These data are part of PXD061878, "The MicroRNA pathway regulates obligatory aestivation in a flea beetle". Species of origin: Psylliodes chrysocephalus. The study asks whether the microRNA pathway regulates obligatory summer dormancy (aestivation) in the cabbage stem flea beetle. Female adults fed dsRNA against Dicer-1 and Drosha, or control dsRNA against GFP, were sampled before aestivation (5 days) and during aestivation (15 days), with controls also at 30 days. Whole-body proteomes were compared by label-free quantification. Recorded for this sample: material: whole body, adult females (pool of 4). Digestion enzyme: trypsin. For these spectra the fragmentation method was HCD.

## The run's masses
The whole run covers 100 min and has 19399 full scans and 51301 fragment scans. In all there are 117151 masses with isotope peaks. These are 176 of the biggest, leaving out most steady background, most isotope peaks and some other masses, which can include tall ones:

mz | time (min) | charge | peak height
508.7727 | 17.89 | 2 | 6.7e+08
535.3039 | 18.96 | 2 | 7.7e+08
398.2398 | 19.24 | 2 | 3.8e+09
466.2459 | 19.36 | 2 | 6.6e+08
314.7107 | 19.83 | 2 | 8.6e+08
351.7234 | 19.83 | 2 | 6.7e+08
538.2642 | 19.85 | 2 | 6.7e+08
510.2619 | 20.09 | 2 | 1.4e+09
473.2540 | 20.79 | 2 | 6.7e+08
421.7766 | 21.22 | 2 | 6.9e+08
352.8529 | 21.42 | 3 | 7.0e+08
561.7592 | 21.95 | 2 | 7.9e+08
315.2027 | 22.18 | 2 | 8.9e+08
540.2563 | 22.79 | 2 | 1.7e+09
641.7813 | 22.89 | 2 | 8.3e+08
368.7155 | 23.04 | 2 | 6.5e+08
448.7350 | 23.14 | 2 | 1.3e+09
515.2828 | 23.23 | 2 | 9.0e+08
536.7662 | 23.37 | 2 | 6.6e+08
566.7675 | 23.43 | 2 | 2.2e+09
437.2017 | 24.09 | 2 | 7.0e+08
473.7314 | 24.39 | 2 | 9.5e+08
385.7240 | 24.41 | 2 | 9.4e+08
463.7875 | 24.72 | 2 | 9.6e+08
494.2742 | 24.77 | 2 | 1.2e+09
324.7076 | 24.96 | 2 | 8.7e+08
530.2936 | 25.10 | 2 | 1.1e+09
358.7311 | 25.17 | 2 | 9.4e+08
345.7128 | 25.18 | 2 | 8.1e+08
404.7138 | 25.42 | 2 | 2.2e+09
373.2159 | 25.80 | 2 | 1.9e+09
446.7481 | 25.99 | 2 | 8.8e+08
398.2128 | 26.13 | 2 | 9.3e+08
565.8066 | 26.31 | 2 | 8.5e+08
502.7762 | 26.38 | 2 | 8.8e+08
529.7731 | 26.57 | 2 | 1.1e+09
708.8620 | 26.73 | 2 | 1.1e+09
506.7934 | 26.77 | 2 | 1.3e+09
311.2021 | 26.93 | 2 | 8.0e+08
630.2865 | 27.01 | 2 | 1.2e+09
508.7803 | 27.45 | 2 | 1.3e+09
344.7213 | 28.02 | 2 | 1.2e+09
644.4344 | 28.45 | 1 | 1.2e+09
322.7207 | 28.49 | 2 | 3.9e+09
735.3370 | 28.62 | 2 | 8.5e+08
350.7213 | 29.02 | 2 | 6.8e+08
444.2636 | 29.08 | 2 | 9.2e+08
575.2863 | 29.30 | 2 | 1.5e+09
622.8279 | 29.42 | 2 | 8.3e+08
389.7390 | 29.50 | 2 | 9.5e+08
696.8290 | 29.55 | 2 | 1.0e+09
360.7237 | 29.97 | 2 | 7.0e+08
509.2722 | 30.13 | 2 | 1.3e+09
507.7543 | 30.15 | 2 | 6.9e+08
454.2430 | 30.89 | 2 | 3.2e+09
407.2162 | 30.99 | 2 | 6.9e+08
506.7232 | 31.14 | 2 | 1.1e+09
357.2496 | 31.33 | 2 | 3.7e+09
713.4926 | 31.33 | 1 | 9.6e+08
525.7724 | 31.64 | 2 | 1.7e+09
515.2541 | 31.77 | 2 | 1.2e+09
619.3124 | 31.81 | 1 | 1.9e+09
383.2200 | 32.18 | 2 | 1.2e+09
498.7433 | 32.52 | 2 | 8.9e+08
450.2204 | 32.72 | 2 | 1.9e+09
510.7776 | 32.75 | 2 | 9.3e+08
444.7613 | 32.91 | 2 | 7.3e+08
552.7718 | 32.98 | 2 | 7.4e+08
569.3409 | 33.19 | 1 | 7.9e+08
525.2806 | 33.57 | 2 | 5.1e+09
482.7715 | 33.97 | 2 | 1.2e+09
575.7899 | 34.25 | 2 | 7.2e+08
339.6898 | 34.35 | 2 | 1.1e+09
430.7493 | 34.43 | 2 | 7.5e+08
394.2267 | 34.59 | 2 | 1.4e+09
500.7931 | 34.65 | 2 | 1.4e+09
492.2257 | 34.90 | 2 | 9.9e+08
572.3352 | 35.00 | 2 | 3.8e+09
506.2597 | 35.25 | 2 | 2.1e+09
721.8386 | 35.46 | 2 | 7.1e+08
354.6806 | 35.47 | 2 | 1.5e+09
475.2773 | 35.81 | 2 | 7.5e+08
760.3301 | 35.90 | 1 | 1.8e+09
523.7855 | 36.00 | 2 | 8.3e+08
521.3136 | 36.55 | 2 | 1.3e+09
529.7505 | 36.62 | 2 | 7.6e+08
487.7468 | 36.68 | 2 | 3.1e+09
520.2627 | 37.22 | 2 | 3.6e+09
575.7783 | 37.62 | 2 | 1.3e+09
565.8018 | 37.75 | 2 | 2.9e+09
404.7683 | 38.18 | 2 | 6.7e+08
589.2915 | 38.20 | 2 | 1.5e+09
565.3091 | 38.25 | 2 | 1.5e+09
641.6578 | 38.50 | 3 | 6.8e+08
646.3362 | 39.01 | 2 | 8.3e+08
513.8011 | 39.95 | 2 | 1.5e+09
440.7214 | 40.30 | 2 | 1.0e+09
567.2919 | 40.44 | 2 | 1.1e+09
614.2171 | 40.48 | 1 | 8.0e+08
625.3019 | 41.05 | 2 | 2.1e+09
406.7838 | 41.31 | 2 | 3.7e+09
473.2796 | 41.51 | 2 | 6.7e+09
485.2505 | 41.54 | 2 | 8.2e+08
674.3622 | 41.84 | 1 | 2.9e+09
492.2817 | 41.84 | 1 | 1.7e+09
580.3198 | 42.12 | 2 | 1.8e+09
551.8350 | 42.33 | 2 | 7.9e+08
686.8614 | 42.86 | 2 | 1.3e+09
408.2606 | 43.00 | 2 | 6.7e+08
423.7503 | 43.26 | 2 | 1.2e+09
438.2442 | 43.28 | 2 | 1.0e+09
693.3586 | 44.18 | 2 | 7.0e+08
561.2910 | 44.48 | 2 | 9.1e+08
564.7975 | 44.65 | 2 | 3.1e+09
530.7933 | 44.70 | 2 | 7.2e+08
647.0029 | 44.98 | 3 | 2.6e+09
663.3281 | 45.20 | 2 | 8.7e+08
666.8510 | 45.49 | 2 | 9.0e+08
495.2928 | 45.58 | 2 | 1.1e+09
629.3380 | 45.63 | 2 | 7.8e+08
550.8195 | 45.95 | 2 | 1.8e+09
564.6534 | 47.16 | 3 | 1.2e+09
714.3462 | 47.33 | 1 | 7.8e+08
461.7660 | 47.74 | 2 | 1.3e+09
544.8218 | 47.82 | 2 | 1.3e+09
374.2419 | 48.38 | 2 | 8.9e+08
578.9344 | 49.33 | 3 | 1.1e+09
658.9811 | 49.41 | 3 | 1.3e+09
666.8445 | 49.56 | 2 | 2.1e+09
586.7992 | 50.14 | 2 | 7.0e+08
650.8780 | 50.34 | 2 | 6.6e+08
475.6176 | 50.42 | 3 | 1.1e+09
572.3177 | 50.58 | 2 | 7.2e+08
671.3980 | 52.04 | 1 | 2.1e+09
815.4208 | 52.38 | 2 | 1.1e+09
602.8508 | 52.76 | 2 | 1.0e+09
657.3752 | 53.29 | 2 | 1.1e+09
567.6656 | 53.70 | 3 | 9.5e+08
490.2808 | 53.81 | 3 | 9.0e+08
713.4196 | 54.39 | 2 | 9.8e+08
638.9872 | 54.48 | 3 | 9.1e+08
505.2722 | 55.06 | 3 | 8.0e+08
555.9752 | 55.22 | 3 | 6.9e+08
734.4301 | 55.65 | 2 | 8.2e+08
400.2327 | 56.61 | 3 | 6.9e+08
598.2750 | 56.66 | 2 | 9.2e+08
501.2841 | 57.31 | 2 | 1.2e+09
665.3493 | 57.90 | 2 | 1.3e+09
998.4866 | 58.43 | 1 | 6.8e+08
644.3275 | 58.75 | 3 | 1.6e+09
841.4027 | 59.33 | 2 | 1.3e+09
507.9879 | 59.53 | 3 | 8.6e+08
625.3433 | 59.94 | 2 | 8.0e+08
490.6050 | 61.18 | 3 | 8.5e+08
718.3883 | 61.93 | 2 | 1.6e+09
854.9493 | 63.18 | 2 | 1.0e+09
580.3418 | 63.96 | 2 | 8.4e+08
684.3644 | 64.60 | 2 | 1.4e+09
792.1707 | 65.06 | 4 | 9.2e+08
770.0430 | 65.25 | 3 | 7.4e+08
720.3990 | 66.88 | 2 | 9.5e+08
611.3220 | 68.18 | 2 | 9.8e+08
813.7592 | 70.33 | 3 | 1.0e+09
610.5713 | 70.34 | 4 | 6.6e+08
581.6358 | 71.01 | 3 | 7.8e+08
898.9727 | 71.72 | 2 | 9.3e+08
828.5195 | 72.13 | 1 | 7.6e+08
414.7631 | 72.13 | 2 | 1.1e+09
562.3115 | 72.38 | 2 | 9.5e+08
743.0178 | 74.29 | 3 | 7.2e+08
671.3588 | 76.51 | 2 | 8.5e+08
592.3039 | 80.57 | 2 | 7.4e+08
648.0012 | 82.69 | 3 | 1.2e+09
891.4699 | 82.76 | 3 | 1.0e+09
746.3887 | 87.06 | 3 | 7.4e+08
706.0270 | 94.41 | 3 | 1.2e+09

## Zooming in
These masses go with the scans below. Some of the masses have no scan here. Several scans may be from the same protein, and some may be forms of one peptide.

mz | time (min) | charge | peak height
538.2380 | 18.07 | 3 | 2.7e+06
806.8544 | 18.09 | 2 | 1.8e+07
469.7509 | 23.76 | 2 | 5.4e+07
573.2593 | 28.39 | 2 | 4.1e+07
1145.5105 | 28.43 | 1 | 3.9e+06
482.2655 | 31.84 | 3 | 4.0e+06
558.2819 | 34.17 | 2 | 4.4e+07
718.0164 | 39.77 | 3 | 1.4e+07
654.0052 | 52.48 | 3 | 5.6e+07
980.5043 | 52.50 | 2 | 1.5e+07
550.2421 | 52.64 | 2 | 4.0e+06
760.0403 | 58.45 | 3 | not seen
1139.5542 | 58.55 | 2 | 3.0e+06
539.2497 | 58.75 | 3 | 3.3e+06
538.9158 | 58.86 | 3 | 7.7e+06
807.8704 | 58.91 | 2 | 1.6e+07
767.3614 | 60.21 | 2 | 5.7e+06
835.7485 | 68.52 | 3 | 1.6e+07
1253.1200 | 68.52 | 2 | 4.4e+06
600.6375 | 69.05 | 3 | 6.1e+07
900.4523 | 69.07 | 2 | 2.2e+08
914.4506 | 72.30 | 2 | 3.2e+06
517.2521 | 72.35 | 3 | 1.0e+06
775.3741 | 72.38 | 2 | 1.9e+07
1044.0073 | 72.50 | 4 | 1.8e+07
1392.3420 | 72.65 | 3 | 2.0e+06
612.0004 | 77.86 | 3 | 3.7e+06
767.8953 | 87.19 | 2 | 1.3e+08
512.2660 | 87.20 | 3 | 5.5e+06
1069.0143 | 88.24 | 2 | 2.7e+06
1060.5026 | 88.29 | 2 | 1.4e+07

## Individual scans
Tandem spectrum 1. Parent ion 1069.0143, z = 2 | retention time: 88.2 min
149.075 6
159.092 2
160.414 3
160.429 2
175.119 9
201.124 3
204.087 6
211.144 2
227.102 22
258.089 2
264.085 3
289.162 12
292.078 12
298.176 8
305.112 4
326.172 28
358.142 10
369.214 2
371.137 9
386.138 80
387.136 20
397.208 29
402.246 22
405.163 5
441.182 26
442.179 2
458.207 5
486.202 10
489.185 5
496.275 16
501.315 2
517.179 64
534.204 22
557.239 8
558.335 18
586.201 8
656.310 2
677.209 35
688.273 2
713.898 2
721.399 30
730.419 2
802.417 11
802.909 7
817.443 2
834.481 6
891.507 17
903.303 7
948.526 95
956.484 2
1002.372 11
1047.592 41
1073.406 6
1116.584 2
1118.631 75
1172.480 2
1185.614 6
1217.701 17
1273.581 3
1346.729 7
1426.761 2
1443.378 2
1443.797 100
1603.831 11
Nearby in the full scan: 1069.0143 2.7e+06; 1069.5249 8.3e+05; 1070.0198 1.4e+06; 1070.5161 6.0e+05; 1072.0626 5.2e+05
Labelled peaks: 175.119 y1 | 289.162 y2 | 402.246 y3 | 501.315 y4 | 558.335 y5 | 721.399 y6 | 834.481 y7 | 891.507 y8 | 948.526 y9 | 1047.592 y10 | 1118.631 y11 | 1217.701 y12 | 1443.797 y14 | 1603.831 y15 | 802.417 y15^2+ | 534.204 b4 | 1426.761 y14-17 | 227.102 internal-PE | 258.089 internal-C[+57.0215]P | 264.085 internal-MC[+57.0215]-28 | 292.078 internal-MC[+57.0215] | 326.172 internal-PEV | 387.136 internal-C[+57.0215]PE | 397.208 internal-PEVA | 405.163 internal-IMC[+57.0215] | 486.202 internal-C[+57.0215]PEV | 496.275 internal-PEVAV
Rank 1: C[+57.0215]EIMC[+57.0215]PEVAVGGIYGVLNR
Assignment confidence: secure, 99%
Also possible: none
Protein: Tr-type G domain-containing protein (PSYICH_LOCUS7220, A0A9P0CXX5)

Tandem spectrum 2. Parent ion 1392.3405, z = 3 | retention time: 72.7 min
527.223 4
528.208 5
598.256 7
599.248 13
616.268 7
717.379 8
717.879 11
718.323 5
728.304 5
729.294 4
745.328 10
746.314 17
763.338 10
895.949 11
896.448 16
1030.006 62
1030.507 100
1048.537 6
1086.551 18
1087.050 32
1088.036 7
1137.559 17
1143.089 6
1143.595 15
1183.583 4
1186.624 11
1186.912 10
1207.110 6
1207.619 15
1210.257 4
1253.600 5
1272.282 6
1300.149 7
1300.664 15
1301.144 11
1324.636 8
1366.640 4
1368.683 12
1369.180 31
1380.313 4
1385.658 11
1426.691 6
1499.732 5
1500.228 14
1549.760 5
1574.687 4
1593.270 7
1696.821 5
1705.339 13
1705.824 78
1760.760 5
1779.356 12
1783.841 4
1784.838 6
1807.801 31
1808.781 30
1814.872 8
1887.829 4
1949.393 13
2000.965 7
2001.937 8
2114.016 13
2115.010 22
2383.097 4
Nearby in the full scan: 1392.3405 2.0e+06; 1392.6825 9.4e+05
Labelled peaks: 1048.537 y9 | 717.379 y13^2+ | 895.949 y16^2+ | 1030.006 y19^2+ | 1086.551 y20^2+ | 1143.089 y21^2+ | 1207.619 y22^2+ | 1300.664 y23^2+ | 1369.180 y24^2+ | 1426.691 y25^2+ | 1500.228 y26^2+ | 1549.760 y27^2+ | 1593.270 y28^2+ | 1705.824 y30^2+ | 1779.356 y31^2+ | 1814.872 y32^2+ | 1324.636 y36^3+ | 616.268 b7 | 763.338 b8 | 2001.937 b18 | 2115.010 b19 | 2383.097 b22 | 1949.393 b36^2+ | 1186.624 y10-18 | 1696.821 y30-18^2+ | 527.223 b6-18 | 528.208 b6-17 | 598.256 b7-18 | 599.248 b7-17 | 745.328 b8-18 | 746.314 b8-17 | 1385.658 precursor-18^3+ | 717.879 y13^2+ M+1 | 896.448 y16^2+ M+1 | 1030.507 y19^2+ M+1 | 1087.050 y20^2+ M+1 | 1143.595 y21^2+ M+1
Rank 1: SNTGGQAFPQSVFDHWQ[+0.9840]ILPGNPMEAGTRPYGIVQDTR picked at isotope +2
Assignment confidence: uncertain, 55%
Also possible: SNTGGQAFPQSVFDHWQILPGN[+0.9840]PMEAGTRPYGIVQDTR picked at isotope +2, outside chance, 35%
Protein: Tr-type G domain-containing protein (PSYICH_LOCUS7220, A0A9P0CXX5)

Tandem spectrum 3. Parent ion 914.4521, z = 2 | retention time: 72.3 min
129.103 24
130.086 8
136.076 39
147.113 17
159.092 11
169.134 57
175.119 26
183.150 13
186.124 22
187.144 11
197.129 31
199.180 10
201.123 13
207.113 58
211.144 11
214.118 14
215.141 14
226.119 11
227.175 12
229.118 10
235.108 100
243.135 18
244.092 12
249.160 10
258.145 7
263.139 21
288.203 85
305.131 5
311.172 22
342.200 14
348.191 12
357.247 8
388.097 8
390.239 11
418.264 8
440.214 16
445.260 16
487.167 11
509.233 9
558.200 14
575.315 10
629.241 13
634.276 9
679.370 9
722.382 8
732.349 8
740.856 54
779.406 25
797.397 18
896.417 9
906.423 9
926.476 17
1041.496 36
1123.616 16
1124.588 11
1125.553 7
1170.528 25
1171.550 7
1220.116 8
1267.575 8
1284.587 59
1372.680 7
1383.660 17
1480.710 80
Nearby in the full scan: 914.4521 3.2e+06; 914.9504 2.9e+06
Labelled peaks: 175.119 y1 | 288.203 y2 | 575.315 y5 | 722.382 y6 | 779.406 y7 | 926.476 y8 | 1041.496 y9 | 1170.528 y10 | 1284.587 y11 | 1383.660 y12 | 1480.710 y13 | 740.856 y13^2+ | 797.397 y14^2+ | 235.108 b2 | 348.191 b3 | 1267.575 y11-17 | 634.276 y11-17^2+ | 732.349 y13-17^2+ | 207.113 a2 | 169.134 internal-PV-28 | 183.150 internal-LP-28 | 186.124 internal-VN-28 | 197.129 internal-PV | 201.123 internal-DL-28 | 211.144 internal-LP | 214.118 internal-VN | 229.118 internal-DL | 244.092 internal-NE | 311.172 internal-PVN | 440.214 internal-PVNE | 136.076 imm(Y)
Rank 1: AYLPVNES[+27.9949]FGFTADLR
Assignment confidence: probable, 90%
Also possible: none
Protein: Tr-type G domain-containing protein (PSYICH_LOCUS7220, A0A9P0CXX5)

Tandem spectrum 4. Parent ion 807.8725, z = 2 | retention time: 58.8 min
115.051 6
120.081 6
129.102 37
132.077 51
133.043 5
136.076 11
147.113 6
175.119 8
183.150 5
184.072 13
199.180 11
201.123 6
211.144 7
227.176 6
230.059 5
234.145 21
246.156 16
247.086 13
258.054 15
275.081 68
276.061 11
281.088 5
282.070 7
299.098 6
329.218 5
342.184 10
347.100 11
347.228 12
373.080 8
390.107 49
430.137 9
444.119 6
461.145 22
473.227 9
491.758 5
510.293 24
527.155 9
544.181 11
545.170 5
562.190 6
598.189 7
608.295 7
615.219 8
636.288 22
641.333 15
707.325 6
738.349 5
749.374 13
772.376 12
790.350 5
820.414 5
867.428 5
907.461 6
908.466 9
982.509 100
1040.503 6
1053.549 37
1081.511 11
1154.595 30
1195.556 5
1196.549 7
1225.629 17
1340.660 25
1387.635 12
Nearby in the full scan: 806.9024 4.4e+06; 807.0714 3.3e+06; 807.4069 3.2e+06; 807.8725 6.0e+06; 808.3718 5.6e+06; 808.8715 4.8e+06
Labelled peaks: 147.113 y1 | 234.145 y2 | 347.228 y3 | 510.293 y4 | 641.333 y5 | 772.376 y6 | 982.509 y8 | 491.758 y8^2+ | 1053.549 y9 | 1154.595 y10 | 1225.629 y11 | 1340.660 y12 | 275.081 b2 | 390.107 b3 | 461.145 b4 | 562.190 b5 | 129.102 y1-18 | 329.218 y3-18 | 258.054 b2-17 | 373.080 b3-17 | 444.119 b4-17 | 544.181 b5-18 | 545.170 b5-17 | 615.219 b6-18 | 247.086 a2 | 183.150 internal-PL-28 | 201.123 internal-IS | 211.144 internal-PL | 342.184 internal-PLM | 347.100 internal-C[+57.0215]DA | 473.227 internal-PLMM | 636.288 internal-PLMMY | 749.374 internal-PLMMYI | 133.043 imm(C(cam)) | 136.076 imm(Y)
Rank 1: NC[+57.0215]DATAPLMMYISK
Assignment confidence: secure, 99%
Also possible: none
Protein: Tr-type G domain-containing protein (PSYICH_LOCUS7220, A0A9P0CXX5)

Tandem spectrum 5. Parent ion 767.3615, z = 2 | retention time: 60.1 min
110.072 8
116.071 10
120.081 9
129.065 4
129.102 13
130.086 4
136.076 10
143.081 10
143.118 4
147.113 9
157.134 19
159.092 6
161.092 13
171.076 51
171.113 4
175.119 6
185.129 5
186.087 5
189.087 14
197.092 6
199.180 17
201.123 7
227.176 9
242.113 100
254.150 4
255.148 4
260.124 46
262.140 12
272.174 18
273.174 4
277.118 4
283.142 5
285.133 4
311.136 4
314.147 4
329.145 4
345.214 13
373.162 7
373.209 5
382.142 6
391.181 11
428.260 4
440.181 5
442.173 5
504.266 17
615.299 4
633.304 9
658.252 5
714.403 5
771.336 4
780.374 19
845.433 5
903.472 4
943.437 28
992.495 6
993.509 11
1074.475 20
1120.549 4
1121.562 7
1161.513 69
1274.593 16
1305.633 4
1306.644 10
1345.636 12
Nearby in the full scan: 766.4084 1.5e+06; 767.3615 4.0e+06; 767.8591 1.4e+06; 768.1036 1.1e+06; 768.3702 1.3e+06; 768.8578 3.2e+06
Labelled peaks: 147.113 y1 | 262.140 y2 | 391.181 y3 | 504.266 y4 | 633.304 y5 | 780.374 y6 | 943.437 y7 | 1074.475 y8 | 1161.513 y9 | 1274.593 y10 | 1345.636 y11 | 189.087 b2 | 260.124 b3 | 373.209 b4 | 129.102 y1-18 | 130.086 y1-17 | 615.299 y5-18 | 171.076 b2-18 | 242.113 b3-18 | 161.092 a2 | 345.214 a4 | 157.134 internal-AI-28 | 185.129 internal-AI | 201.123 internal-IS | 277.118 internal-FE | 283.142 internal-YF-28 | 311.136 internal-YF | 382.142 internal-SMY | 440.181 internal-YFE | 120.081 imm(F) | 136.076 imm(Y)
Rank 1: STAISMYFELEDK
Assignment confidence: secure, 99%
Also possible: none
Protein: Tr-type G domain-containing protein (PSYICH_LOCUS7220, A0A9P0CXX5)

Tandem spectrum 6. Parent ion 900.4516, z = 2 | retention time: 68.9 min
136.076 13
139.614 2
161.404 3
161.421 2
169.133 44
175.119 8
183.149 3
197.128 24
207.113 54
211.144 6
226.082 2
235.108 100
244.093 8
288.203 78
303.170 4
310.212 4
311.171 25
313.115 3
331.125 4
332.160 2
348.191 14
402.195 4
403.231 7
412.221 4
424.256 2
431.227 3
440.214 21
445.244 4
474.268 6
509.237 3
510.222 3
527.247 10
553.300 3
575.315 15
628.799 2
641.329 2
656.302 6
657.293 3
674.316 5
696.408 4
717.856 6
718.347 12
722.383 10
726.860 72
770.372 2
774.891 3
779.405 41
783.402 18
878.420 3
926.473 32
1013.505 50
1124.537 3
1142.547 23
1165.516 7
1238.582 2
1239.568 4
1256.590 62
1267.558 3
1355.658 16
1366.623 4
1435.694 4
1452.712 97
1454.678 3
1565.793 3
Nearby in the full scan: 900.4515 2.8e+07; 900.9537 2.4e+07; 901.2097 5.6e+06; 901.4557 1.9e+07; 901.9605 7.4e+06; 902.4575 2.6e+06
Against scan 3, the neutral mass is about 28.00 Da lighter. Shared peaks include scan 3's b2, b3, y1, y2, y5, y6, y7 and y8. Moved by the same mass: scan 3's y9 to 1013.505, y10 to 1142.547, y11 to 1256.590, y12 to 1355.658, y13 to 1452.712.
Labelled peaks: 175.119 y1 | 288.203 y2 | 403.231 y3 | 474.268 y4 | 575.315 y5 | 722.383 y6 | 779.405 y7 | 926.473 y8 | 1013.505 y9 | 1142.547 y10 | 1256.590 y11 | 628.799 y11^2+ | 1355.658 y12 | 1452.712 y13 | 726.860 y13^2+ | 1565.793 y14 | 783.402 y14^2+ | 235.108 b2 | 348.191 b3 | 445.244 b4 | 1124.537 y10-18 | 1238.582 y11-18 | 1239.568 y11-17 | 1435.694 y13-17 | 717.856 y13-18^2+ | 718.347 y13-17^2+ | 774.891 y14-17^2+ | 641.329 b6-17 | 770.372 b7-17 | 207.113 a2 | 169.133 internal-PV-28 | 183.149 internal-LP-28 | 197.128 internal-PV | 211.144 internal-LP | 226.082 internal-NE-18 | 244.093 internal-NE | 310.212 internal-LPV | 311.171 internal-PVN | 313.115 internal-NES-18 | 331.125 internal-NES | 424.256 internal-LPVN | 440.214 internal-PVNE | 527.247 internal-PVNES | 674.316 internal-PVNESF | 136.076 imm(Y)
Rank 1: AYLPVNESFGFTADLR
Assignment confidence: secure, 99%
Also possible: none
Protein: Tr-type G domain-containing protein (PSYICH_LOCUS7220, A0A9P0CXX5)

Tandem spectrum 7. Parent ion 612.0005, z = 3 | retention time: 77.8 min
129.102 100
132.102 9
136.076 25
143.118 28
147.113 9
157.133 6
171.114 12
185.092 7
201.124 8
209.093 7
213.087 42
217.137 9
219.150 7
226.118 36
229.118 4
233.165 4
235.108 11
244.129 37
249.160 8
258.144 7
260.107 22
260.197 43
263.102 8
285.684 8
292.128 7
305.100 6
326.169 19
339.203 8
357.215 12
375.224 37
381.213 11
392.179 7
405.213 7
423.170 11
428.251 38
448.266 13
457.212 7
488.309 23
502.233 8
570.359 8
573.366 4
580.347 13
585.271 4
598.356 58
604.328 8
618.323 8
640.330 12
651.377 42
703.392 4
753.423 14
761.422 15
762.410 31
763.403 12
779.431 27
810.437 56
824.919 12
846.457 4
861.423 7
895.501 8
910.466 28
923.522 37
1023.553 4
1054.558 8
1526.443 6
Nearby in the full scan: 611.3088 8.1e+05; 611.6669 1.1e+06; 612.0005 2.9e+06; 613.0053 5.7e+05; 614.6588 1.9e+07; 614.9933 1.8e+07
Labelled peaks: 132.102 y1 | 260.197 y2 | 375.224 y3 | 488.309 y4 | 651.377 y5 | 779.431 y6 | 910.466 y7 | 1023.553 y8 | 618.323 y10^2+ | 171.114 b2 | 428.251 b4 | 598.356 b6 | 810.437 b8 | 923.522 b9 | 1054.558 b10 | 357.215 y3-18 | 761.422 y6-18 | 762.410 y6-17 | 381.213 y6-18^2+ | 580.347 b6-18 | 339.203 b7-18^2+ | 143.118 a2 | 570.359 a6 | 185.092 internal-PD-28 | 201.124 internal-DL-28 | 213.087 internal-PD | 229.118 internal-DL | 244.129 internal-DK | 258.144 internal-KE | 260.107 internal-MQ | 292.128 internal-QY | 326.169 internal-LPD | 392.179 internal-YLD | 405.213 internal-QYL | 423.170 internal-MQY | 457.212 internal-PDLM | 585.271 internal-PDLMQ | 136.076 imm(Y)
Rank 1: GLKEGLPDLMQYLDKL picked at isotope +1
Assignment confidence: secure, 99%
Also possible: none
Protein: Tr-type G domain-containing protein (PSYICH_LOCUS7220, A0A9P0CXX5)

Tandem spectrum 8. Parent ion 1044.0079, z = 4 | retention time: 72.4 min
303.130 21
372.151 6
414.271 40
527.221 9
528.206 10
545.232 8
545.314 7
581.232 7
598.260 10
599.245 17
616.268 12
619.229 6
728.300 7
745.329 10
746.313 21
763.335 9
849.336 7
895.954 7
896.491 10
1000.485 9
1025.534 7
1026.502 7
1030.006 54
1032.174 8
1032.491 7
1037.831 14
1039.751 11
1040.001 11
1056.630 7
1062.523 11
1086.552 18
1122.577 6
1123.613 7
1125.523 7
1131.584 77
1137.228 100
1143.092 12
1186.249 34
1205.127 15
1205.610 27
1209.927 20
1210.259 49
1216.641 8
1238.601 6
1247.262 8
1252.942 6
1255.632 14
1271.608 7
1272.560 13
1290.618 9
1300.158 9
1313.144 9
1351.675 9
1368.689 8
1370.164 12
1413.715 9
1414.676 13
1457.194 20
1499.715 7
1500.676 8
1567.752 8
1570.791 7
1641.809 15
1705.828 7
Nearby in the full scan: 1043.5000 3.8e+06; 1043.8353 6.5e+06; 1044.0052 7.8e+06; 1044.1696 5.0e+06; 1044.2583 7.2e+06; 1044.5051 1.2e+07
Labelled peaks: 895.954 y16^2+ | 1030.006 y19^2+ | 1086.552 y20^2+ | 1143.092 y21^2+ | 1300.158 y23^2+ | 1368.689 y24^2+ | 1499.715 y26^2+ | 1137.228 y30^3+ | 1186.249 y31^3+ | 1209.927 y32^3+ | 1271.608 y34^3+ | 1290.618 y35^3+ | 303.130 b3 | 545.232 b6 | 616.268 b7 | 763.335 b8 | 527.221 b6-18 | 528.206 b6-17 | 598.260 b7-18 | 599.245 b7-17 | 745.329 b8-18 | 746.313 b8-17 | 1210.259 y32^3+ M+1
Rank 1: SNTGGQAFPQSVFDHWQILPGNPMEAGTRPYGIVQDTR picked at isotope +1
Assignment confidence: probable, 85%
Also possible: none
Protein: Tr-type G domain-containing protein (PSYICH_LOCUS7220, A0A9P0CXX5)

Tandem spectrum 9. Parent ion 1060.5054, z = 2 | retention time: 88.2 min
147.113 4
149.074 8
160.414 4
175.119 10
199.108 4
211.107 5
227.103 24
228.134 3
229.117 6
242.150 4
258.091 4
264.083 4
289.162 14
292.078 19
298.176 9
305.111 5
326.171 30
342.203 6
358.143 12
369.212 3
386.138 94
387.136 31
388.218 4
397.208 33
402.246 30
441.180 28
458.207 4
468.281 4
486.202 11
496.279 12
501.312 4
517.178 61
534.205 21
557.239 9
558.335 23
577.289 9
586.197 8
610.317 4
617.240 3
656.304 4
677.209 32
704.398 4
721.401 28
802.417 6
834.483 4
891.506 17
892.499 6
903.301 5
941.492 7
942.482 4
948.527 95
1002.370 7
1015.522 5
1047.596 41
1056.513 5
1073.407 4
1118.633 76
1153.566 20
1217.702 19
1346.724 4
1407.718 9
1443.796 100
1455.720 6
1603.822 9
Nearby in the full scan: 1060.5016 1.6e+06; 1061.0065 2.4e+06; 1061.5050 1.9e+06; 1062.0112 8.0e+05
Against scan 1, the neutral mass is about 17.02 Da lighter. The peaks in common include that scan's y8, y9, y10, y11, y12, y14, y15 and y15^2+. Moved by the same mass: that scan's b4 to 517.178.
Labelled peaks: 175.119 y1 | 289.162 y2 | 402.246 y3 | 501.312 y4 | 558.335 y5 | 721.401 y6 | 834.483 y7 | 891.506 y8 | 948.527 y9 | 1047.596 y10 | 1118.633 y11 | 1217.702 y12 | 1443.796 y14 | 1603.822 y15 | 802.417 y15^2+ | 386.138 b3 | 517.178 b4 | 677.209 b5 | 903.301 b7 | 1002.370 b8 | 1073.407 b9 | 358.143 a3 | 199.108 internal-PE-28 | 211.107 internal-EV-18 | 227.103 internal-PE | 228.134 internal-LN | 229.117 internal-EV | 258.091 internal-C[+57.0215]P | 264.083 internal-MC[+57.0215]-28 | 292.078 internal-MC[+57.0215] | 326.171 internal-PEV | 387.136 internal-C[+57.0215]PE | 397.208 internal-PEVA | 486.202 internal-C[+57.0215]PEV | 496.279 internal-PEVAV | 534.205 internal-EIMC[+57.0215]
Rank 1: C[+39.9949]EIMC[+57.0215]PEVAVGGIYGVLNR
Assignment confidence: favoured, 70%
Also possible: none
Protein: Tr-type G domain-containing protein (PSYICH_LOCUS7220, A0A9P0CXX5), if the peptide is right

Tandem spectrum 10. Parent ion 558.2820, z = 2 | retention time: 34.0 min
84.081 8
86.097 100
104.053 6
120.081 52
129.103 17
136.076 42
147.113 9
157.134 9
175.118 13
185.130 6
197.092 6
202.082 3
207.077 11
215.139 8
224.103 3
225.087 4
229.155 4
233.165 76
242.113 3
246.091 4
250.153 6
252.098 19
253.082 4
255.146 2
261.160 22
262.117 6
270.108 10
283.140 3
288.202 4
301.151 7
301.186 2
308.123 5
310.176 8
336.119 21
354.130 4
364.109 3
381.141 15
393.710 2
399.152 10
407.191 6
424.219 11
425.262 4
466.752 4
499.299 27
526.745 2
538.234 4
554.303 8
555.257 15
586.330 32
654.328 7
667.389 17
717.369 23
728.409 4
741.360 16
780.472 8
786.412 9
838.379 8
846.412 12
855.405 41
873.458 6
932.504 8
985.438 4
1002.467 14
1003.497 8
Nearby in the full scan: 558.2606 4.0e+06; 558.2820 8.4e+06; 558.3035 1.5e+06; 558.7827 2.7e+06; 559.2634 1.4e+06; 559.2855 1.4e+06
Labelled peaks: 147.113 y1 | 310.176 y2 | 424.219 y3 | 555.257 y4 | 654.328 y5 | 741.360 y6 | 855.405 y7 | 1002.467 y8 | 261.160 b2 | 129.103 y1-18 | 407.191 y3-17 | 538.234 y4-17 | 838.379 y7-17 | 985.438 y8-17 | 233.165 a2 | 202.082 internal-NS | 246.091 internal-MN | 262.117 internal-FN | 283.140 internal-NSV-18 | 301.151 internal-NSV | 84.081 imm(K-17) | 86.097 imm(L/I) | 104.053 imm(M) | 120.081 imm(F) | 136.076 imm(Y)
Rank 1: IFNSVMNYK
Assignment confidence: secure, 99%
Also possible: none
Protein: Tr-type G domain-containing protein (PSYICH_LOCUS7220, A0A9P0CXX5)

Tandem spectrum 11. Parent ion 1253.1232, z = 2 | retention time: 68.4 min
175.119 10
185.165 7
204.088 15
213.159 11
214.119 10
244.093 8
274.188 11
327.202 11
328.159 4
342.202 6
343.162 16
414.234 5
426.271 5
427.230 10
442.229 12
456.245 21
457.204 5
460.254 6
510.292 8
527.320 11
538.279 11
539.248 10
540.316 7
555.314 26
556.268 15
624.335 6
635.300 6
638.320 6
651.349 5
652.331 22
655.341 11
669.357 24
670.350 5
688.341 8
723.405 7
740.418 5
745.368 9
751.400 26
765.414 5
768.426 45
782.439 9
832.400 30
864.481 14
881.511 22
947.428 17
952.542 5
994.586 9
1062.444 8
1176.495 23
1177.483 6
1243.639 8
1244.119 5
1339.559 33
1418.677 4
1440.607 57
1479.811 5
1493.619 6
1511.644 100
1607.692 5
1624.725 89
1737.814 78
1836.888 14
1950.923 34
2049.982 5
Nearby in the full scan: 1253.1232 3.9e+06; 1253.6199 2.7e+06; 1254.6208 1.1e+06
Labelled peaks: 175.119 y1 | 274.188 y2 | 460.254 y4 | 688.341 y6 | 745.368 y7 | 832.400 y8 | 947.428 y9 | 1062.444 y10 | 1176.495 y11 | 1339.559 y12 | 1440.607 y13 | 1511.644 y14 | 1624.725 y15 | 1737.814 y16 | 1836.888 y17 | 1950.923 y18 | 2049.982 y19 | 213.159 b2 | 342.202 b3 | 456.245 b4 | 555.314 b5 | 669.357 b6 | 768.426 b7 | 881.511 b8 | 994.586 b9 | 1607.692 y15-17 | 651.349 b6-18 | 652.331 b6-17 | 751.400 b7-17 | 864.481 b8-17 | 185.165 a2 | 527.320 a5 | 1244.119 precursor-18^2+ | 214.119 internal-NV | 244.093 internal-EN | 327.202 internal-NVI | 328.159 internal-NVN | 343.162 internal-VEN | 426.271 internal-VNVI | 427.230 internal-NVNV | 442.229 internal-VENV | 457.204 internal-ENVN
Rank 1: IVENVNVIIATYNDDSGPMGEVR
Assignment confidence: secure, 99%
Also possible: none
Protein: Tr-type G domain-containing protein (PSYICH_LOCUS7220, A0A9P0CXX5)

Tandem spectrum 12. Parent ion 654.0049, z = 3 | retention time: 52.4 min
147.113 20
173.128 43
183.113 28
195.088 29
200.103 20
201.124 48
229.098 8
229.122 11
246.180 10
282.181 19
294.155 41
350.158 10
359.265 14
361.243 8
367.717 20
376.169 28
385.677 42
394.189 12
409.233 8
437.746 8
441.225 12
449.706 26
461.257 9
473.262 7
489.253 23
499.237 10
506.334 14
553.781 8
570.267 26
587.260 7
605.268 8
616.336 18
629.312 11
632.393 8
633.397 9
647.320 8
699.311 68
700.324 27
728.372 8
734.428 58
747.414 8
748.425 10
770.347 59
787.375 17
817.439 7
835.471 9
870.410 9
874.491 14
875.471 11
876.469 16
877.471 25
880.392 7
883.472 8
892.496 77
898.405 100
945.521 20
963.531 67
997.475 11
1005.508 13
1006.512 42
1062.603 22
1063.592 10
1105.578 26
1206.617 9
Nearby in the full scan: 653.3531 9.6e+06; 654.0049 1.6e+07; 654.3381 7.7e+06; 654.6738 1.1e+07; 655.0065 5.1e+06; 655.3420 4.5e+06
Labelled peaks: 147.113 y1 | 246.180 y2 | 359.265 y3 | 506.334 y4 | 734.428 y6 | 367.717 y6^2+ | 835.471 y7 | 892.496 y8 | 963.531 y9 | 1062.603 y10 | 883.472 y16^2+ | 195.088 b2 | 294.155 b3 | 441.225 b4 | 570.267 b5 | 699.311 b6 | 350.158 b6^2+ | 770.347 b7 | 385.677 b7^2+ | 898.405 b8 | 449.706 b8^2+ | 997.475 b9 | 499.237 b9^2+ | 409.233 y7-18^2+ | 874.491 y8-18 | 875.471 y8-17 | 437.746 y8-18^2+ | 945.521 y9-18 | 473.262 y9-18^2+ | 880.392 b8-18 | 870.410 a8 | 200.103 internal-AQ | 229.098 internal-PM | 376.169 internal-PMF | 489.253 internal-PMFI
Rank 1: GHVFEEAQVAGTPMFIVK
Assignment confidence: secure, 99%
Also possible: none
Protein: Tr-type G domain-containing protein (PSYICH_LOCUS7220, A0A9P0CXX5)
Further peaks fit a co-eluting peptide: VTVEEDGTITIK [z=2] - 201.124 b2 | 361.243 y3 | 632.393 y6 | 876.469 y8 | 1005.508 y9

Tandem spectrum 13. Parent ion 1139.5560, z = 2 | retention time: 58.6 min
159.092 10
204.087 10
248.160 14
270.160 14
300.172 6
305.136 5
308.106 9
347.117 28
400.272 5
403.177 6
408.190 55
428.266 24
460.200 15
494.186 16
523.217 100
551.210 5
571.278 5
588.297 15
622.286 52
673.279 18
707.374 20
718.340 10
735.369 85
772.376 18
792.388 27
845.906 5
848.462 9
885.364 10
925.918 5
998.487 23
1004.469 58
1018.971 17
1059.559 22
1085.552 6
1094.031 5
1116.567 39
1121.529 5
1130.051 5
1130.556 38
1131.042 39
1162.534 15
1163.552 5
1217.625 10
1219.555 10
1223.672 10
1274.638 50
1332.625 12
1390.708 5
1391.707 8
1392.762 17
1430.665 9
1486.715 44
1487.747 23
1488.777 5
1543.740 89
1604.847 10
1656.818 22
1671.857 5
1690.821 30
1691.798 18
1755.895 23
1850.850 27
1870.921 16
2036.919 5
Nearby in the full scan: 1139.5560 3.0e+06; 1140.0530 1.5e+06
Labelled peaks: 248.160 y2 | 408.190 y3 | 523.217 y4 | 622.286 y5 | 848.462 y7 | 1059.559 y9 | 1116.567 y10 | 1217.625 y11 | 1274.638 y12 | 1486.715 y14 | 1690.821 y16 | 845.906 y16^2+ | 1850.850 y17 | 925.918 y17^2+ | 2036.919 y18 | 1018.971 y18^2+ | 428.266 b3 | 588.297 b4 | 735.369 b5 | 792.388 b6 | 1004.469 b8 | 1162.534 b10 | 1219.555 b11 | 1430.665 b13 | 1543.740 b14 | 772.376 b14^2+ | 1656.818 b15 | 1755.895 b16 | 1870.921 b17 | 571.278 b4-17 | 718.340 b5-17 | 400.272 a3 | 707.374 a5 | 1130.556 precursor-18^2+ | 1131.042 precursor-17^2+ | 300.172 internal-IW | 308.106 internal-C[+57.0215]F | 347.117 internal-WC[+57.0215] | 460.200 internal-IWC[+57.0215] | 494.186 internal-WC[+57.0215]F | 551.210 internal-WC[+57.0215]FG | 159.092 imm(W)
Rank 1: KIWC[+57.0215]FGPDGTGPNILVDC[+57.0215]TK
Assignment confidence: secure, 99%
Also possible: none
Protein: Tr-type G domain-containing protein (PSYICH_LOCUS7220, A0A9P0CXX5)

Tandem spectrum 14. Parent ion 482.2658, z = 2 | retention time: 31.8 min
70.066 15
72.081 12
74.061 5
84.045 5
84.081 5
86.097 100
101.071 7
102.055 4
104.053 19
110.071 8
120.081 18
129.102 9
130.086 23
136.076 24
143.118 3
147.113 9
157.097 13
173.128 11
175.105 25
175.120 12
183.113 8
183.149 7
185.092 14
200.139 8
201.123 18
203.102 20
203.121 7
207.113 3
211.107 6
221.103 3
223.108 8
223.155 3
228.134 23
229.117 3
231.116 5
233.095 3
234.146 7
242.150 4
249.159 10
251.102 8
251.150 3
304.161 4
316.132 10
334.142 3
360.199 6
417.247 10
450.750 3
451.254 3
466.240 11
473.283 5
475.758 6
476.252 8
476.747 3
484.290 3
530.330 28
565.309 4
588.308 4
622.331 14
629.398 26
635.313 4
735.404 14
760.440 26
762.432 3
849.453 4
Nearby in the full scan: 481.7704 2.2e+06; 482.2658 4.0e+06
Labelled peaks: no ion series assigned
Rank 1: no peptide assigned

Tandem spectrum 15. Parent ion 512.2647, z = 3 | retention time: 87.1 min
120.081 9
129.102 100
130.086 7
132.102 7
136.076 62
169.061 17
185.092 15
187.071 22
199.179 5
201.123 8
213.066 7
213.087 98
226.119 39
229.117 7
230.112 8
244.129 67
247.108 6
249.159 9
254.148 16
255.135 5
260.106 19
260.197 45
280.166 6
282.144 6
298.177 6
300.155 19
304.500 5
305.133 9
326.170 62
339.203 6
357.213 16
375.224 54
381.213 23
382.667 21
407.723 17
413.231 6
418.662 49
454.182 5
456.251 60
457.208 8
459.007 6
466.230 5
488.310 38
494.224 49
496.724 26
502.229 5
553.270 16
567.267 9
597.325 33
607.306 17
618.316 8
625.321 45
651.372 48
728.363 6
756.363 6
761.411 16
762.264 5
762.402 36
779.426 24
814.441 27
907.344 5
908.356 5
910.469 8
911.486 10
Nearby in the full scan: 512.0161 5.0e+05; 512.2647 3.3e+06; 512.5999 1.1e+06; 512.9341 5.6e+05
Labelled peaks: 132.102 y1 | 260.197 y2 | 375.224 y3 | 488.310 y4 | 651.372 y5 | 779.426 y6 | 910.469 y7 | 618.316 y10^2+ | 187.071 b2 | 300.155 b3 | 625.321 b6 | 756.363 b7 | 357.213 y3-18 | 761.411 y6-18 | 762.402 y6-17 | 381.213 y6-18^2+ | 169.061 b2-18 | 282.144 b3-18 | 494.224 b5-18 | 607.306 b6-18 | 597.325 a6 | 728.363 a7 | 185.092 internal-PD-28 | 201.123 internal-DL-28 | 213.087 internal-PD | 229.117 internal-DL | 244.129 internal-DK | 260.106 internal-MQ | 326.170 internal-LPD | 457.208 internal-PDLM | 136.076 imm(Y)
Rank 1: EGLPDLMQYLDKL
Assignment confidence: secure, 99%
Also possible: none
Protein: Tr-type G domain-containing protein (PSYICH_LOCUS7220, A0A9P0CXX5)

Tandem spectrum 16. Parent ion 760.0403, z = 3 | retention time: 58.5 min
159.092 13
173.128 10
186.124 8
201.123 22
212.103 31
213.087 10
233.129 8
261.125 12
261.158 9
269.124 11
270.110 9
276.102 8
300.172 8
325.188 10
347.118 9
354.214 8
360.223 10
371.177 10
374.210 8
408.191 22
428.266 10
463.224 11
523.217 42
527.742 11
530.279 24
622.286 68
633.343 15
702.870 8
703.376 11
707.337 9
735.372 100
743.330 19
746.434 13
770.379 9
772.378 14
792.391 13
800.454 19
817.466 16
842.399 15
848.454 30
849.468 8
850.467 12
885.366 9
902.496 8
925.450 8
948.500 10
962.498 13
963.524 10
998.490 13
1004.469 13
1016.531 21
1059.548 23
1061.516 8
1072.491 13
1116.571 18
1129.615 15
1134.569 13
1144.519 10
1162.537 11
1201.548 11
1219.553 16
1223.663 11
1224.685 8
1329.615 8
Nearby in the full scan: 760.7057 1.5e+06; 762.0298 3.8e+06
Same neutral mass as scan 13, at another charge and at about the same time. The peaks in common include that scan's b11, b14^2+, y3, y4, y5, y7, y9 and y10.
Labelled peaks: 408.191 y3 | 523.217 y4 | 622.286 y5 | 848.454 y7 | 962.498 y8 | 1059.548 y9 | 530.279 y9^2+ | 1116.571 y10 | 428.266 b3 | 735.372 b5 | 792.391 b6 | 1004.469 b8 | 1162.537 b10 | 1219.553 b11 | 772.378 b14^2+ | 1144.519 b10-18 | 1201.548 b11-18 | 212.103 internal-PN | 213.087 internal-PD | 269.124 internal-GPN | 270.110 internal-GPD | 300.172 internal-IW | 325.188 internal-PNI | 347.118 internal-WC[+57.0215] | 159.092 imm(W)
Rank 1: KIWC[+57.0215]FGPDGTGPNILVDC[+57.0215]TK
Assignment confidence: secure, 99%
Also possible: none
Protein: Tr-type G domain-containing protein (PSYICH_LOCUS7220, A0A9P0CXX5)

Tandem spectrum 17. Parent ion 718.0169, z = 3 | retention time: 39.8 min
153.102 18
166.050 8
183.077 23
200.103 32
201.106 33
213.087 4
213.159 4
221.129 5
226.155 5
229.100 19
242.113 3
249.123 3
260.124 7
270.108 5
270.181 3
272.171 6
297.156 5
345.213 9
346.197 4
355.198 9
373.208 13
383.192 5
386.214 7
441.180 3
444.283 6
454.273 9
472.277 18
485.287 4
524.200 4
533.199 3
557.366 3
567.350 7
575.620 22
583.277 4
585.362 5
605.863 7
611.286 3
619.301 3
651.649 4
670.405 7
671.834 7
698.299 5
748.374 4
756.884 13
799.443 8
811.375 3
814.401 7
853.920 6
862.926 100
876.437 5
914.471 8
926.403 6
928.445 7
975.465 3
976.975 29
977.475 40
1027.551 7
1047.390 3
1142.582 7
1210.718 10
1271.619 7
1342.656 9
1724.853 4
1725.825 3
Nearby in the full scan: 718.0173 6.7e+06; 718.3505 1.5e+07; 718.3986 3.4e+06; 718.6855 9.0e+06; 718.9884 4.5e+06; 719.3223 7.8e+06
Labelled peaks: 272.171 y2 | 386.214 y3 | 485.287 y4 | 670.405 y6 | 799.443 y7 | 914.471 y8 | 1027.551 y9 | 1142.582 y10 | 1271.619 y11 | 1342.656 y12 | 671.834 y12^2+ | 756.884 y14^2+ | 814.401 y15^2+ | 1724.853 y16 | 862.926 y16^2+ | 928.445 y17^2+ | 619.301 y17^3+ | 976.975 y18^2+ | 651.649 y18^3+ | 200.103 b2 | 297.156 b3 | 748.374 y14-17^2+ | 853.920 y16-18^2+ | 183.077 b2-17 | 201.106 internal-PM-28 | 213.087 internal-PD | 229.100 internal-PM | 270.108 internal-PDG | 383.192 internal-PDGL | 441.180 internal-PMPD | 611.286 internal-PMPDGL | 977.475 y18^2+ M+1
Rank 1: AQPMPDGLAEDIDEGKVNPR
Assignment confidence: secure, 99%
Also possible: none
Protein: Tr-type G domain-containing protein (PSYICH_LOCUS7220, A0A9P0CXX5)

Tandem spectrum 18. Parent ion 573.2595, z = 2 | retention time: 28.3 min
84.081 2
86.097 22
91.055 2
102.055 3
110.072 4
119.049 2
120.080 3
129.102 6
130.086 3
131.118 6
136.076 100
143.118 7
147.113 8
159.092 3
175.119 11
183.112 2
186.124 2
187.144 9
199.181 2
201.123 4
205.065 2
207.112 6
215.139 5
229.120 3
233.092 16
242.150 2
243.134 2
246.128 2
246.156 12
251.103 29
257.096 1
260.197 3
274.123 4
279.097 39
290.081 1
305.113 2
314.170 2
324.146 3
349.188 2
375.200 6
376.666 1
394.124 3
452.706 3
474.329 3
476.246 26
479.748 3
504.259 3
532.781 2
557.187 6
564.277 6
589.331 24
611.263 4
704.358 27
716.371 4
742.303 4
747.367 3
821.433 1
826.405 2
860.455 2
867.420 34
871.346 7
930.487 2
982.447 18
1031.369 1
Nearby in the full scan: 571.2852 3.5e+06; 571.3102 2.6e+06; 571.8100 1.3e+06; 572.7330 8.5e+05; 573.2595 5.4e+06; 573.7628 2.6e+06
Labelled peaks: 175.119 y1 | 246.156 y2 | 375.200 y3 | 476.246 y4 | 589.331 y5 | 704.358 y6 | 867.420 y7 | 982.447 y8 | 279.097 b2 | 557.187 b4 | 251.103 a2 | 187.144 internal-IT-28 | 201.123 internal-DI-28 | 215.139 internal-IT | 229.120 internal-DI | 394.124 internal-DYD | 86.097 imm(L/I) | 102.055 imm(E) | 136.076 imm(Y)
Rank 1: YDYDITEAR
Assignment confidence: secure, 99%
Also possible: none
Protein: Tr-type G domain-containing protein (PSYICH_LOCUS7220, A0A9P0CXX5)

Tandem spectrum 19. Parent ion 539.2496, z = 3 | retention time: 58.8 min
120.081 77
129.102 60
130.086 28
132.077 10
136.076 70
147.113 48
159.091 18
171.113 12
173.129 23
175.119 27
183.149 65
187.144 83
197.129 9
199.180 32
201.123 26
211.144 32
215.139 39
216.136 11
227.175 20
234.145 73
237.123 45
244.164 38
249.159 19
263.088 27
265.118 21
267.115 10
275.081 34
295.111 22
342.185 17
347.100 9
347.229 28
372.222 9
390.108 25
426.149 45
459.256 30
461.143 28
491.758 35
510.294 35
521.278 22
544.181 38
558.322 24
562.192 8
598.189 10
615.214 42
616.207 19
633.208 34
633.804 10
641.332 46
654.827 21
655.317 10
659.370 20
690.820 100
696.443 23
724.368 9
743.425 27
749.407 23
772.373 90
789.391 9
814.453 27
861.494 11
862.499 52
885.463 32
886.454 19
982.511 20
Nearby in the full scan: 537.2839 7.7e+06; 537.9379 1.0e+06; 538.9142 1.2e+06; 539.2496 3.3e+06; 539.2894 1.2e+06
Labelled peaks: 147.113 y1 | 234.145 y2 | 347.229 y3 | 510.294 y4 | 641.332 y5 | 772.373 y6 | 885.463 y7 | 982.511 y8 | 491.758 y8^2+ | 275.081 b2 | 390.108 b3 | 461.143 b4 | 562.192 b5 | 129.102 y1-18 | 130.086 y1-17 | 216.136 y2-18 | 544.181 b5-18 | 615.214 b6-18 | 616.207 b6-17 | 342.185 internal-PLM | 347.100 internal-C[+57.0215]DA | 426.149 internal-MMY | 136.076 imm(Y)
Rank 1: NC[+57.0215]DATAPLMMYISK picked at isotope +1
Assignment confidence: secure, 99%
Also possible: none
Protein: Tr-type G domain-containing protein (PSYICH_LOCUS7220, A0A9P0CXX5)

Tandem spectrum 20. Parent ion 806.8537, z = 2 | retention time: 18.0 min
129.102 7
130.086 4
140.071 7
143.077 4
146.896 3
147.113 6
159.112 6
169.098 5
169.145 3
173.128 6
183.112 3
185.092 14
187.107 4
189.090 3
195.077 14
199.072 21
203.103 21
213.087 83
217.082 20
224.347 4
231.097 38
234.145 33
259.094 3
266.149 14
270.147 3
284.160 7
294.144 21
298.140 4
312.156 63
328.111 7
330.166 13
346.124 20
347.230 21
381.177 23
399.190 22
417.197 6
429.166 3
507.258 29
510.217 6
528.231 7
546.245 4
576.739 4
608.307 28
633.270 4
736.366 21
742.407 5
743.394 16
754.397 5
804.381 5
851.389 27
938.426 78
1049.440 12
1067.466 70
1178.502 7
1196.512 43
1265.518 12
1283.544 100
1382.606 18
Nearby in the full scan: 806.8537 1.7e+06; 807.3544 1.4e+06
Labelled peaks: 147.113 y1 | 234.145 y2 | 347.230 y3 | 507.258 y4 | 608.307 y5 | 736.366 y6 | 851.389 y7 | 938.426 y8 | 1067.466 y9 | 1196.512 y10 | 1283.544 y11 | 1382.606 y12 | 231.097 b2 | 330.166 b3 | 417.197 b4 | 546.245 b5 | 129.102 y1-18 | 130.086 y1-17 | 1178.502 y10-18 | 1265.518 y11-18 | 633.270 y11-18^2+ | 213.087 b2-18 | 312.156 b3-18 | 399.190 b4-18 | 528.231 b5-18 | 203.103 a2 | 159.112 internal-VS-28 | 169.098 internal-VS-18 | 187.107 internal-VS | 199.072 internal-SE-18 | 217.082 internal-SE | 259.094 internal-EE | 328.111 internal-SEE-18 | 346.124 internal-SEE
Rank 1: ETVSEESDQTC[+57.0215]LSK
Assignment confidence: secure, 99%
Also possible: none
Protein: Tr-type G domain-containing protein (PSYICH_LOCUS7220, A0A9P0CXX5)

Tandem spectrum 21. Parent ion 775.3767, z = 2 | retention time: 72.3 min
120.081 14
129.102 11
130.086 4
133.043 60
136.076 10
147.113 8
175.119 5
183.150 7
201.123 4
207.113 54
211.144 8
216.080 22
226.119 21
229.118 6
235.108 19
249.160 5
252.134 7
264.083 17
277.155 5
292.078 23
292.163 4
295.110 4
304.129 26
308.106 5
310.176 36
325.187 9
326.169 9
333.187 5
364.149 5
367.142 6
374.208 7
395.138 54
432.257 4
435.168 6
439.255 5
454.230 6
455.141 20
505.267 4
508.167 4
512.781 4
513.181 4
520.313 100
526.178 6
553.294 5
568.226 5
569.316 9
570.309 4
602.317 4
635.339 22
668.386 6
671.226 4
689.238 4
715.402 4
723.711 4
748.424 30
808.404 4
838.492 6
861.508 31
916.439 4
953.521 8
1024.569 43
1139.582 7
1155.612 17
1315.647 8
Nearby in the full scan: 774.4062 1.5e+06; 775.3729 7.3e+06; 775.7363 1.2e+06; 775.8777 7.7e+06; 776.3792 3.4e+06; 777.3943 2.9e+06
Labelled peaks: 147.113 y1 | 310.176 y2 | 520.313 y4 | 635.339 y5 | 748.424 y6 | 861.508 y7 | 1024.569 y8 | 1155.612 y9 | 1315.647 y10 | 235.108 b2 | 395.138 b3 | 526.178 b4 | 689.238 b5 | 129.102 y1-18 | 130.086 y1-17 | 292.163 y2-18 | 508.167 b4-18 | 671.226 b5-18 | 207.113 a2 | 367.142 a3 | 183.150 internal-PI-28 | 201.123 internal-LD-28 | 211.144 internal-PI | 229.118 internal-LD | 249.160 internal-YI-28 | 264.083 internal-C[+57.0215]M-28 | 277.155 internal-YI | 292.078 internal-C[+57.0215]M | 295.110 internal-MY | 308.106 internal-FC[+57.0215] | 326.169 internal-LDP | 374.208 internal-PIY | 439.255 internal-ILDP | 455.141 internal-C[+57.0215]MY | 505.267 internal-YILD | 568.226 internal-C[+57.0215]MYI | 120.081 imm(F) | 133.043 imm(C(cam)) | 136.076 imm(Y)
Rank 1: SFC[+57.0215]MYILDPIYK
Assignment confidence: secure, 99%
Also possible: none
Protein: Tr-type G domain-containing protein (PSYICH_LOCUS7220, A0A9P0CXX5)

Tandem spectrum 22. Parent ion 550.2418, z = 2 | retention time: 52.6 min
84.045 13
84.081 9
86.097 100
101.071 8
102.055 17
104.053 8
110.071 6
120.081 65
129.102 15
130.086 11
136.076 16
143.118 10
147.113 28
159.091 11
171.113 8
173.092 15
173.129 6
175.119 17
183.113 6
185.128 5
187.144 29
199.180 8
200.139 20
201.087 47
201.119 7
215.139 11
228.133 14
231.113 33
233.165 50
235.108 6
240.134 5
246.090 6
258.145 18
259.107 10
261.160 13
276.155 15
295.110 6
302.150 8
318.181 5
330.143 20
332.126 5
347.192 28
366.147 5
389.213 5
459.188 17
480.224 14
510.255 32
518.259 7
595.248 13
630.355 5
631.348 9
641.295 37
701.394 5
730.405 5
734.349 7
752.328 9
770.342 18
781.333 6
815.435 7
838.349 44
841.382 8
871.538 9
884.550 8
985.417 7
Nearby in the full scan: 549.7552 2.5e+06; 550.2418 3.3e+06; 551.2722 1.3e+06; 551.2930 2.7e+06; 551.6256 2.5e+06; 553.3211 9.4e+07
Labelled peaks: 147.113 y1 | 276.155 y2 | 347.192 y3 | 510.255 y4 | 641.295 y5 | 770.342 y6 | 841.382 y7 | 259.107 b2 | 330.143 b3 | 459.188 b4 | 129.102 y1-18 | 130.086 y1-17 | 258.145 y2-18 | 752.328 y6-18 | 84.045 a1 | 231.113 a2 | 302.150 a3 | 332.126 internal-AEM | 366.147 internal-MYA | 84.081 imm(K-17) | 101.071 imm(Q) | 102.055 imm(E) | 104.053 imm(M) | 120.081 imm(F) | 136.076 imm(Y)
Rank 1: [-17.0265]-QFAEMYAEK
Assignment confidence: secure, 99%
Also possible: none
Protein: Tr-type G domain-containing protein (PSYICH_LOCUS7220, A0A9P0CXX5)

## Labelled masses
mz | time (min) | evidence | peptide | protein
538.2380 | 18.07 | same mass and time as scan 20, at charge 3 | ETVSEESDQTC[+57.0215]LSK | Tr-type G domain-containing protein (A0A9P0CXX5)
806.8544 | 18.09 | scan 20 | ETVSEESDQTC[+57.0215]LSK | Tr-type G domain-containing protein (A0A9P0CXX5)
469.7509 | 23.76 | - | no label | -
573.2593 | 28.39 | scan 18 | YDYDITEAR | Tr-type G domain-containing protein (A0A9P0CXX5)
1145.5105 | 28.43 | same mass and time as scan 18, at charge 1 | YDYDITEAR | Tr-type G domain-containing protein (A0A9P0CXX5)
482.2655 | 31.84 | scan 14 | no label | -
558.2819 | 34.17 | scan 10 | IFNSVMNYK | Tr-type G domain-containing protein (A0A9P0CXX5)
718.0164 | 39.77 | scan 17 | AQPMPDGLAEDIDEGKVNPR | Tr-type G domain-containing protein (A0A9P0CXX5)
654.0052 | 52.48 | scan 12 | GHVFEEAQVAGTPMFIVK | Tr-type G domain-containing protein (A0A9P0CXX5)
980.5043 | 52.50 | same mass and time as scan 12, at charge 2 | GHVFEEAQVAGTPMFIVK | Tr-type G domain-containing protein (A0A9P0CXX5)
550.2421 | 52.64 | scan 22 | [-17.0265]-QFAEMYAEK | Tr-type G domain-containing protein (A0A9P0CXX5)
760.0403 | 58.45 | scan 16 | KIWC[+57.0215]FGPDGTGPNILVDC[+57.0215]TK | Tr-type G domain-containing protein (A0A9P0CXX5)
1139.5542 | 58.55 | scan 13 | KIWC[+57.0215]FGPDGTGPNILVDC[+57.0215]TK | Tr-type G domain-containing protein (A0A9P0CXX5)
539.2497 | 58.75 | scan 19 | NC[+57.0215]DATAPLMMYISK picked at isotope +1 | Tr-type G domain-containing protein (A0A9P0CXX5)
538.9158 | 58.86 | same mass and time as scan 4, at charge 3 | NC[+57.0215]DATAPLMMYISK | Tr-type G domain-containing protein (A0A9P0CXX5)
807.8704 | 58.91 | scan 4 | NC[+57.0215]DATAPLMMYISK | Tr-type G domain-containing protein (A0A9P0CXX5)
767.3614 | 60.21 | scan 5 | STAISMYFELEDK | Tr-type G domain-containing protein (A0A9P0CXX5)
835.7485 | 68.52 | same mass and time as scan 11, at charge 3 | IVENVNVIIATYNDDSGPMGEVR | Tr-type G domain-containing protein (A0A9P0CXX5)
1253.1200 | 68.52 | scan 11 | IVENVNVIIATYNDDSGPMGEVR | Tr-type G domain-containing protein (A0A9P0CXX5)
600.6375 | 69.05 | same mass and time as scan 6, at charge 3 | AYLPVNESFGFTADLR | Tr-type G domain-containing protein (A0A9P0CXX5)
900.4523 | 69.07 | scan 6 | AYLPVNESFGFTADLR | Tr-type G domain-containing protein (A0A9P0CXX5)
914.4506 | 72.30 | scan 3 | AYLPVNES[+27.9949]FGFTADLR | Tr-type G domain-containing protein (A0A9P0CXX5)
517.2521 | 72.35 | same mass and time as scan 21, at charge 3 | SFC[+57.0215]MYILDPIYK | Tr-type G domain-containing protein (A0A9P0CXX5)
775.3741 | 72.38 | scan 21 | SFC[+57.0215]MYILDPIYK | Tr-type G domain-containing protein (A0A9P0CXX5)
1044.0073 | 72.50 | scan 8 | SNTGGQAFPQSVFDHWQILPGNPMEAGTRPYGIVQDTR picked at isotope +1 | Tr-type G domain-containing protein (A0A9P0CXX5)
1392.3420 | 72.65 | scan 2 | SNTGGQAFPQSVFDHWQ[+0.9840]ILPGNPMEAGTRPYGIVQDTR picked at isotope +2 (uncertain) | Tr-type G domain-containing protein (A0A9P0CXX5)
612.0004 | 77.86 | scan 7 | GLKEGLPDLMQYLDKL picked at isotope +1 | Tr-type G domain-containing protein (A0A9P0CXX5)
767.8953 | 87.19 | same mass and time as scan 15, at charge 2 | EGLPDLMQYLDKL | Tr-type G domain-containing protein (A0A9P0CXX5)
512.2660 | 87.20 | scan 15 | EGLPDLMQYLDKL | Tr-type G domain-containing protein (A0A9P0CXX5)
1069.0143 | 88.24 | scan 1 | C[+57.0215]EIMC[+57.0215]PEVAVGGIYGVLNR | Tr-type G domain-containing protein (A0A9P0CXX5)
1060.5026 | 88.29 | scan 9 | C[+39.9949]EIMC[+57.0215]PEVAVGGIYGVLNR (uncertain) | Tr-type G domain-containing protein (A0A9P0CXX5), if the peptide is right

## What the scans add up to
- Scans 1, 2, 3, 4, 5, 6, 7, 8, 10, 11, 12, 13, 15, 16, 17, 18, 19, 20, 21 and 22: 16 peptides of Tr-type G domain-containing protein (PSYICH_LOCUS7220, A0A9P0CXX5). These scans cover residues 72-84, 185-207, 230-238, 274-294, 373-386, 567-580, 592-611, 625-653, 733-751, 754-825 and 829-844 of its 844 residues. Scan 9 may belong here too.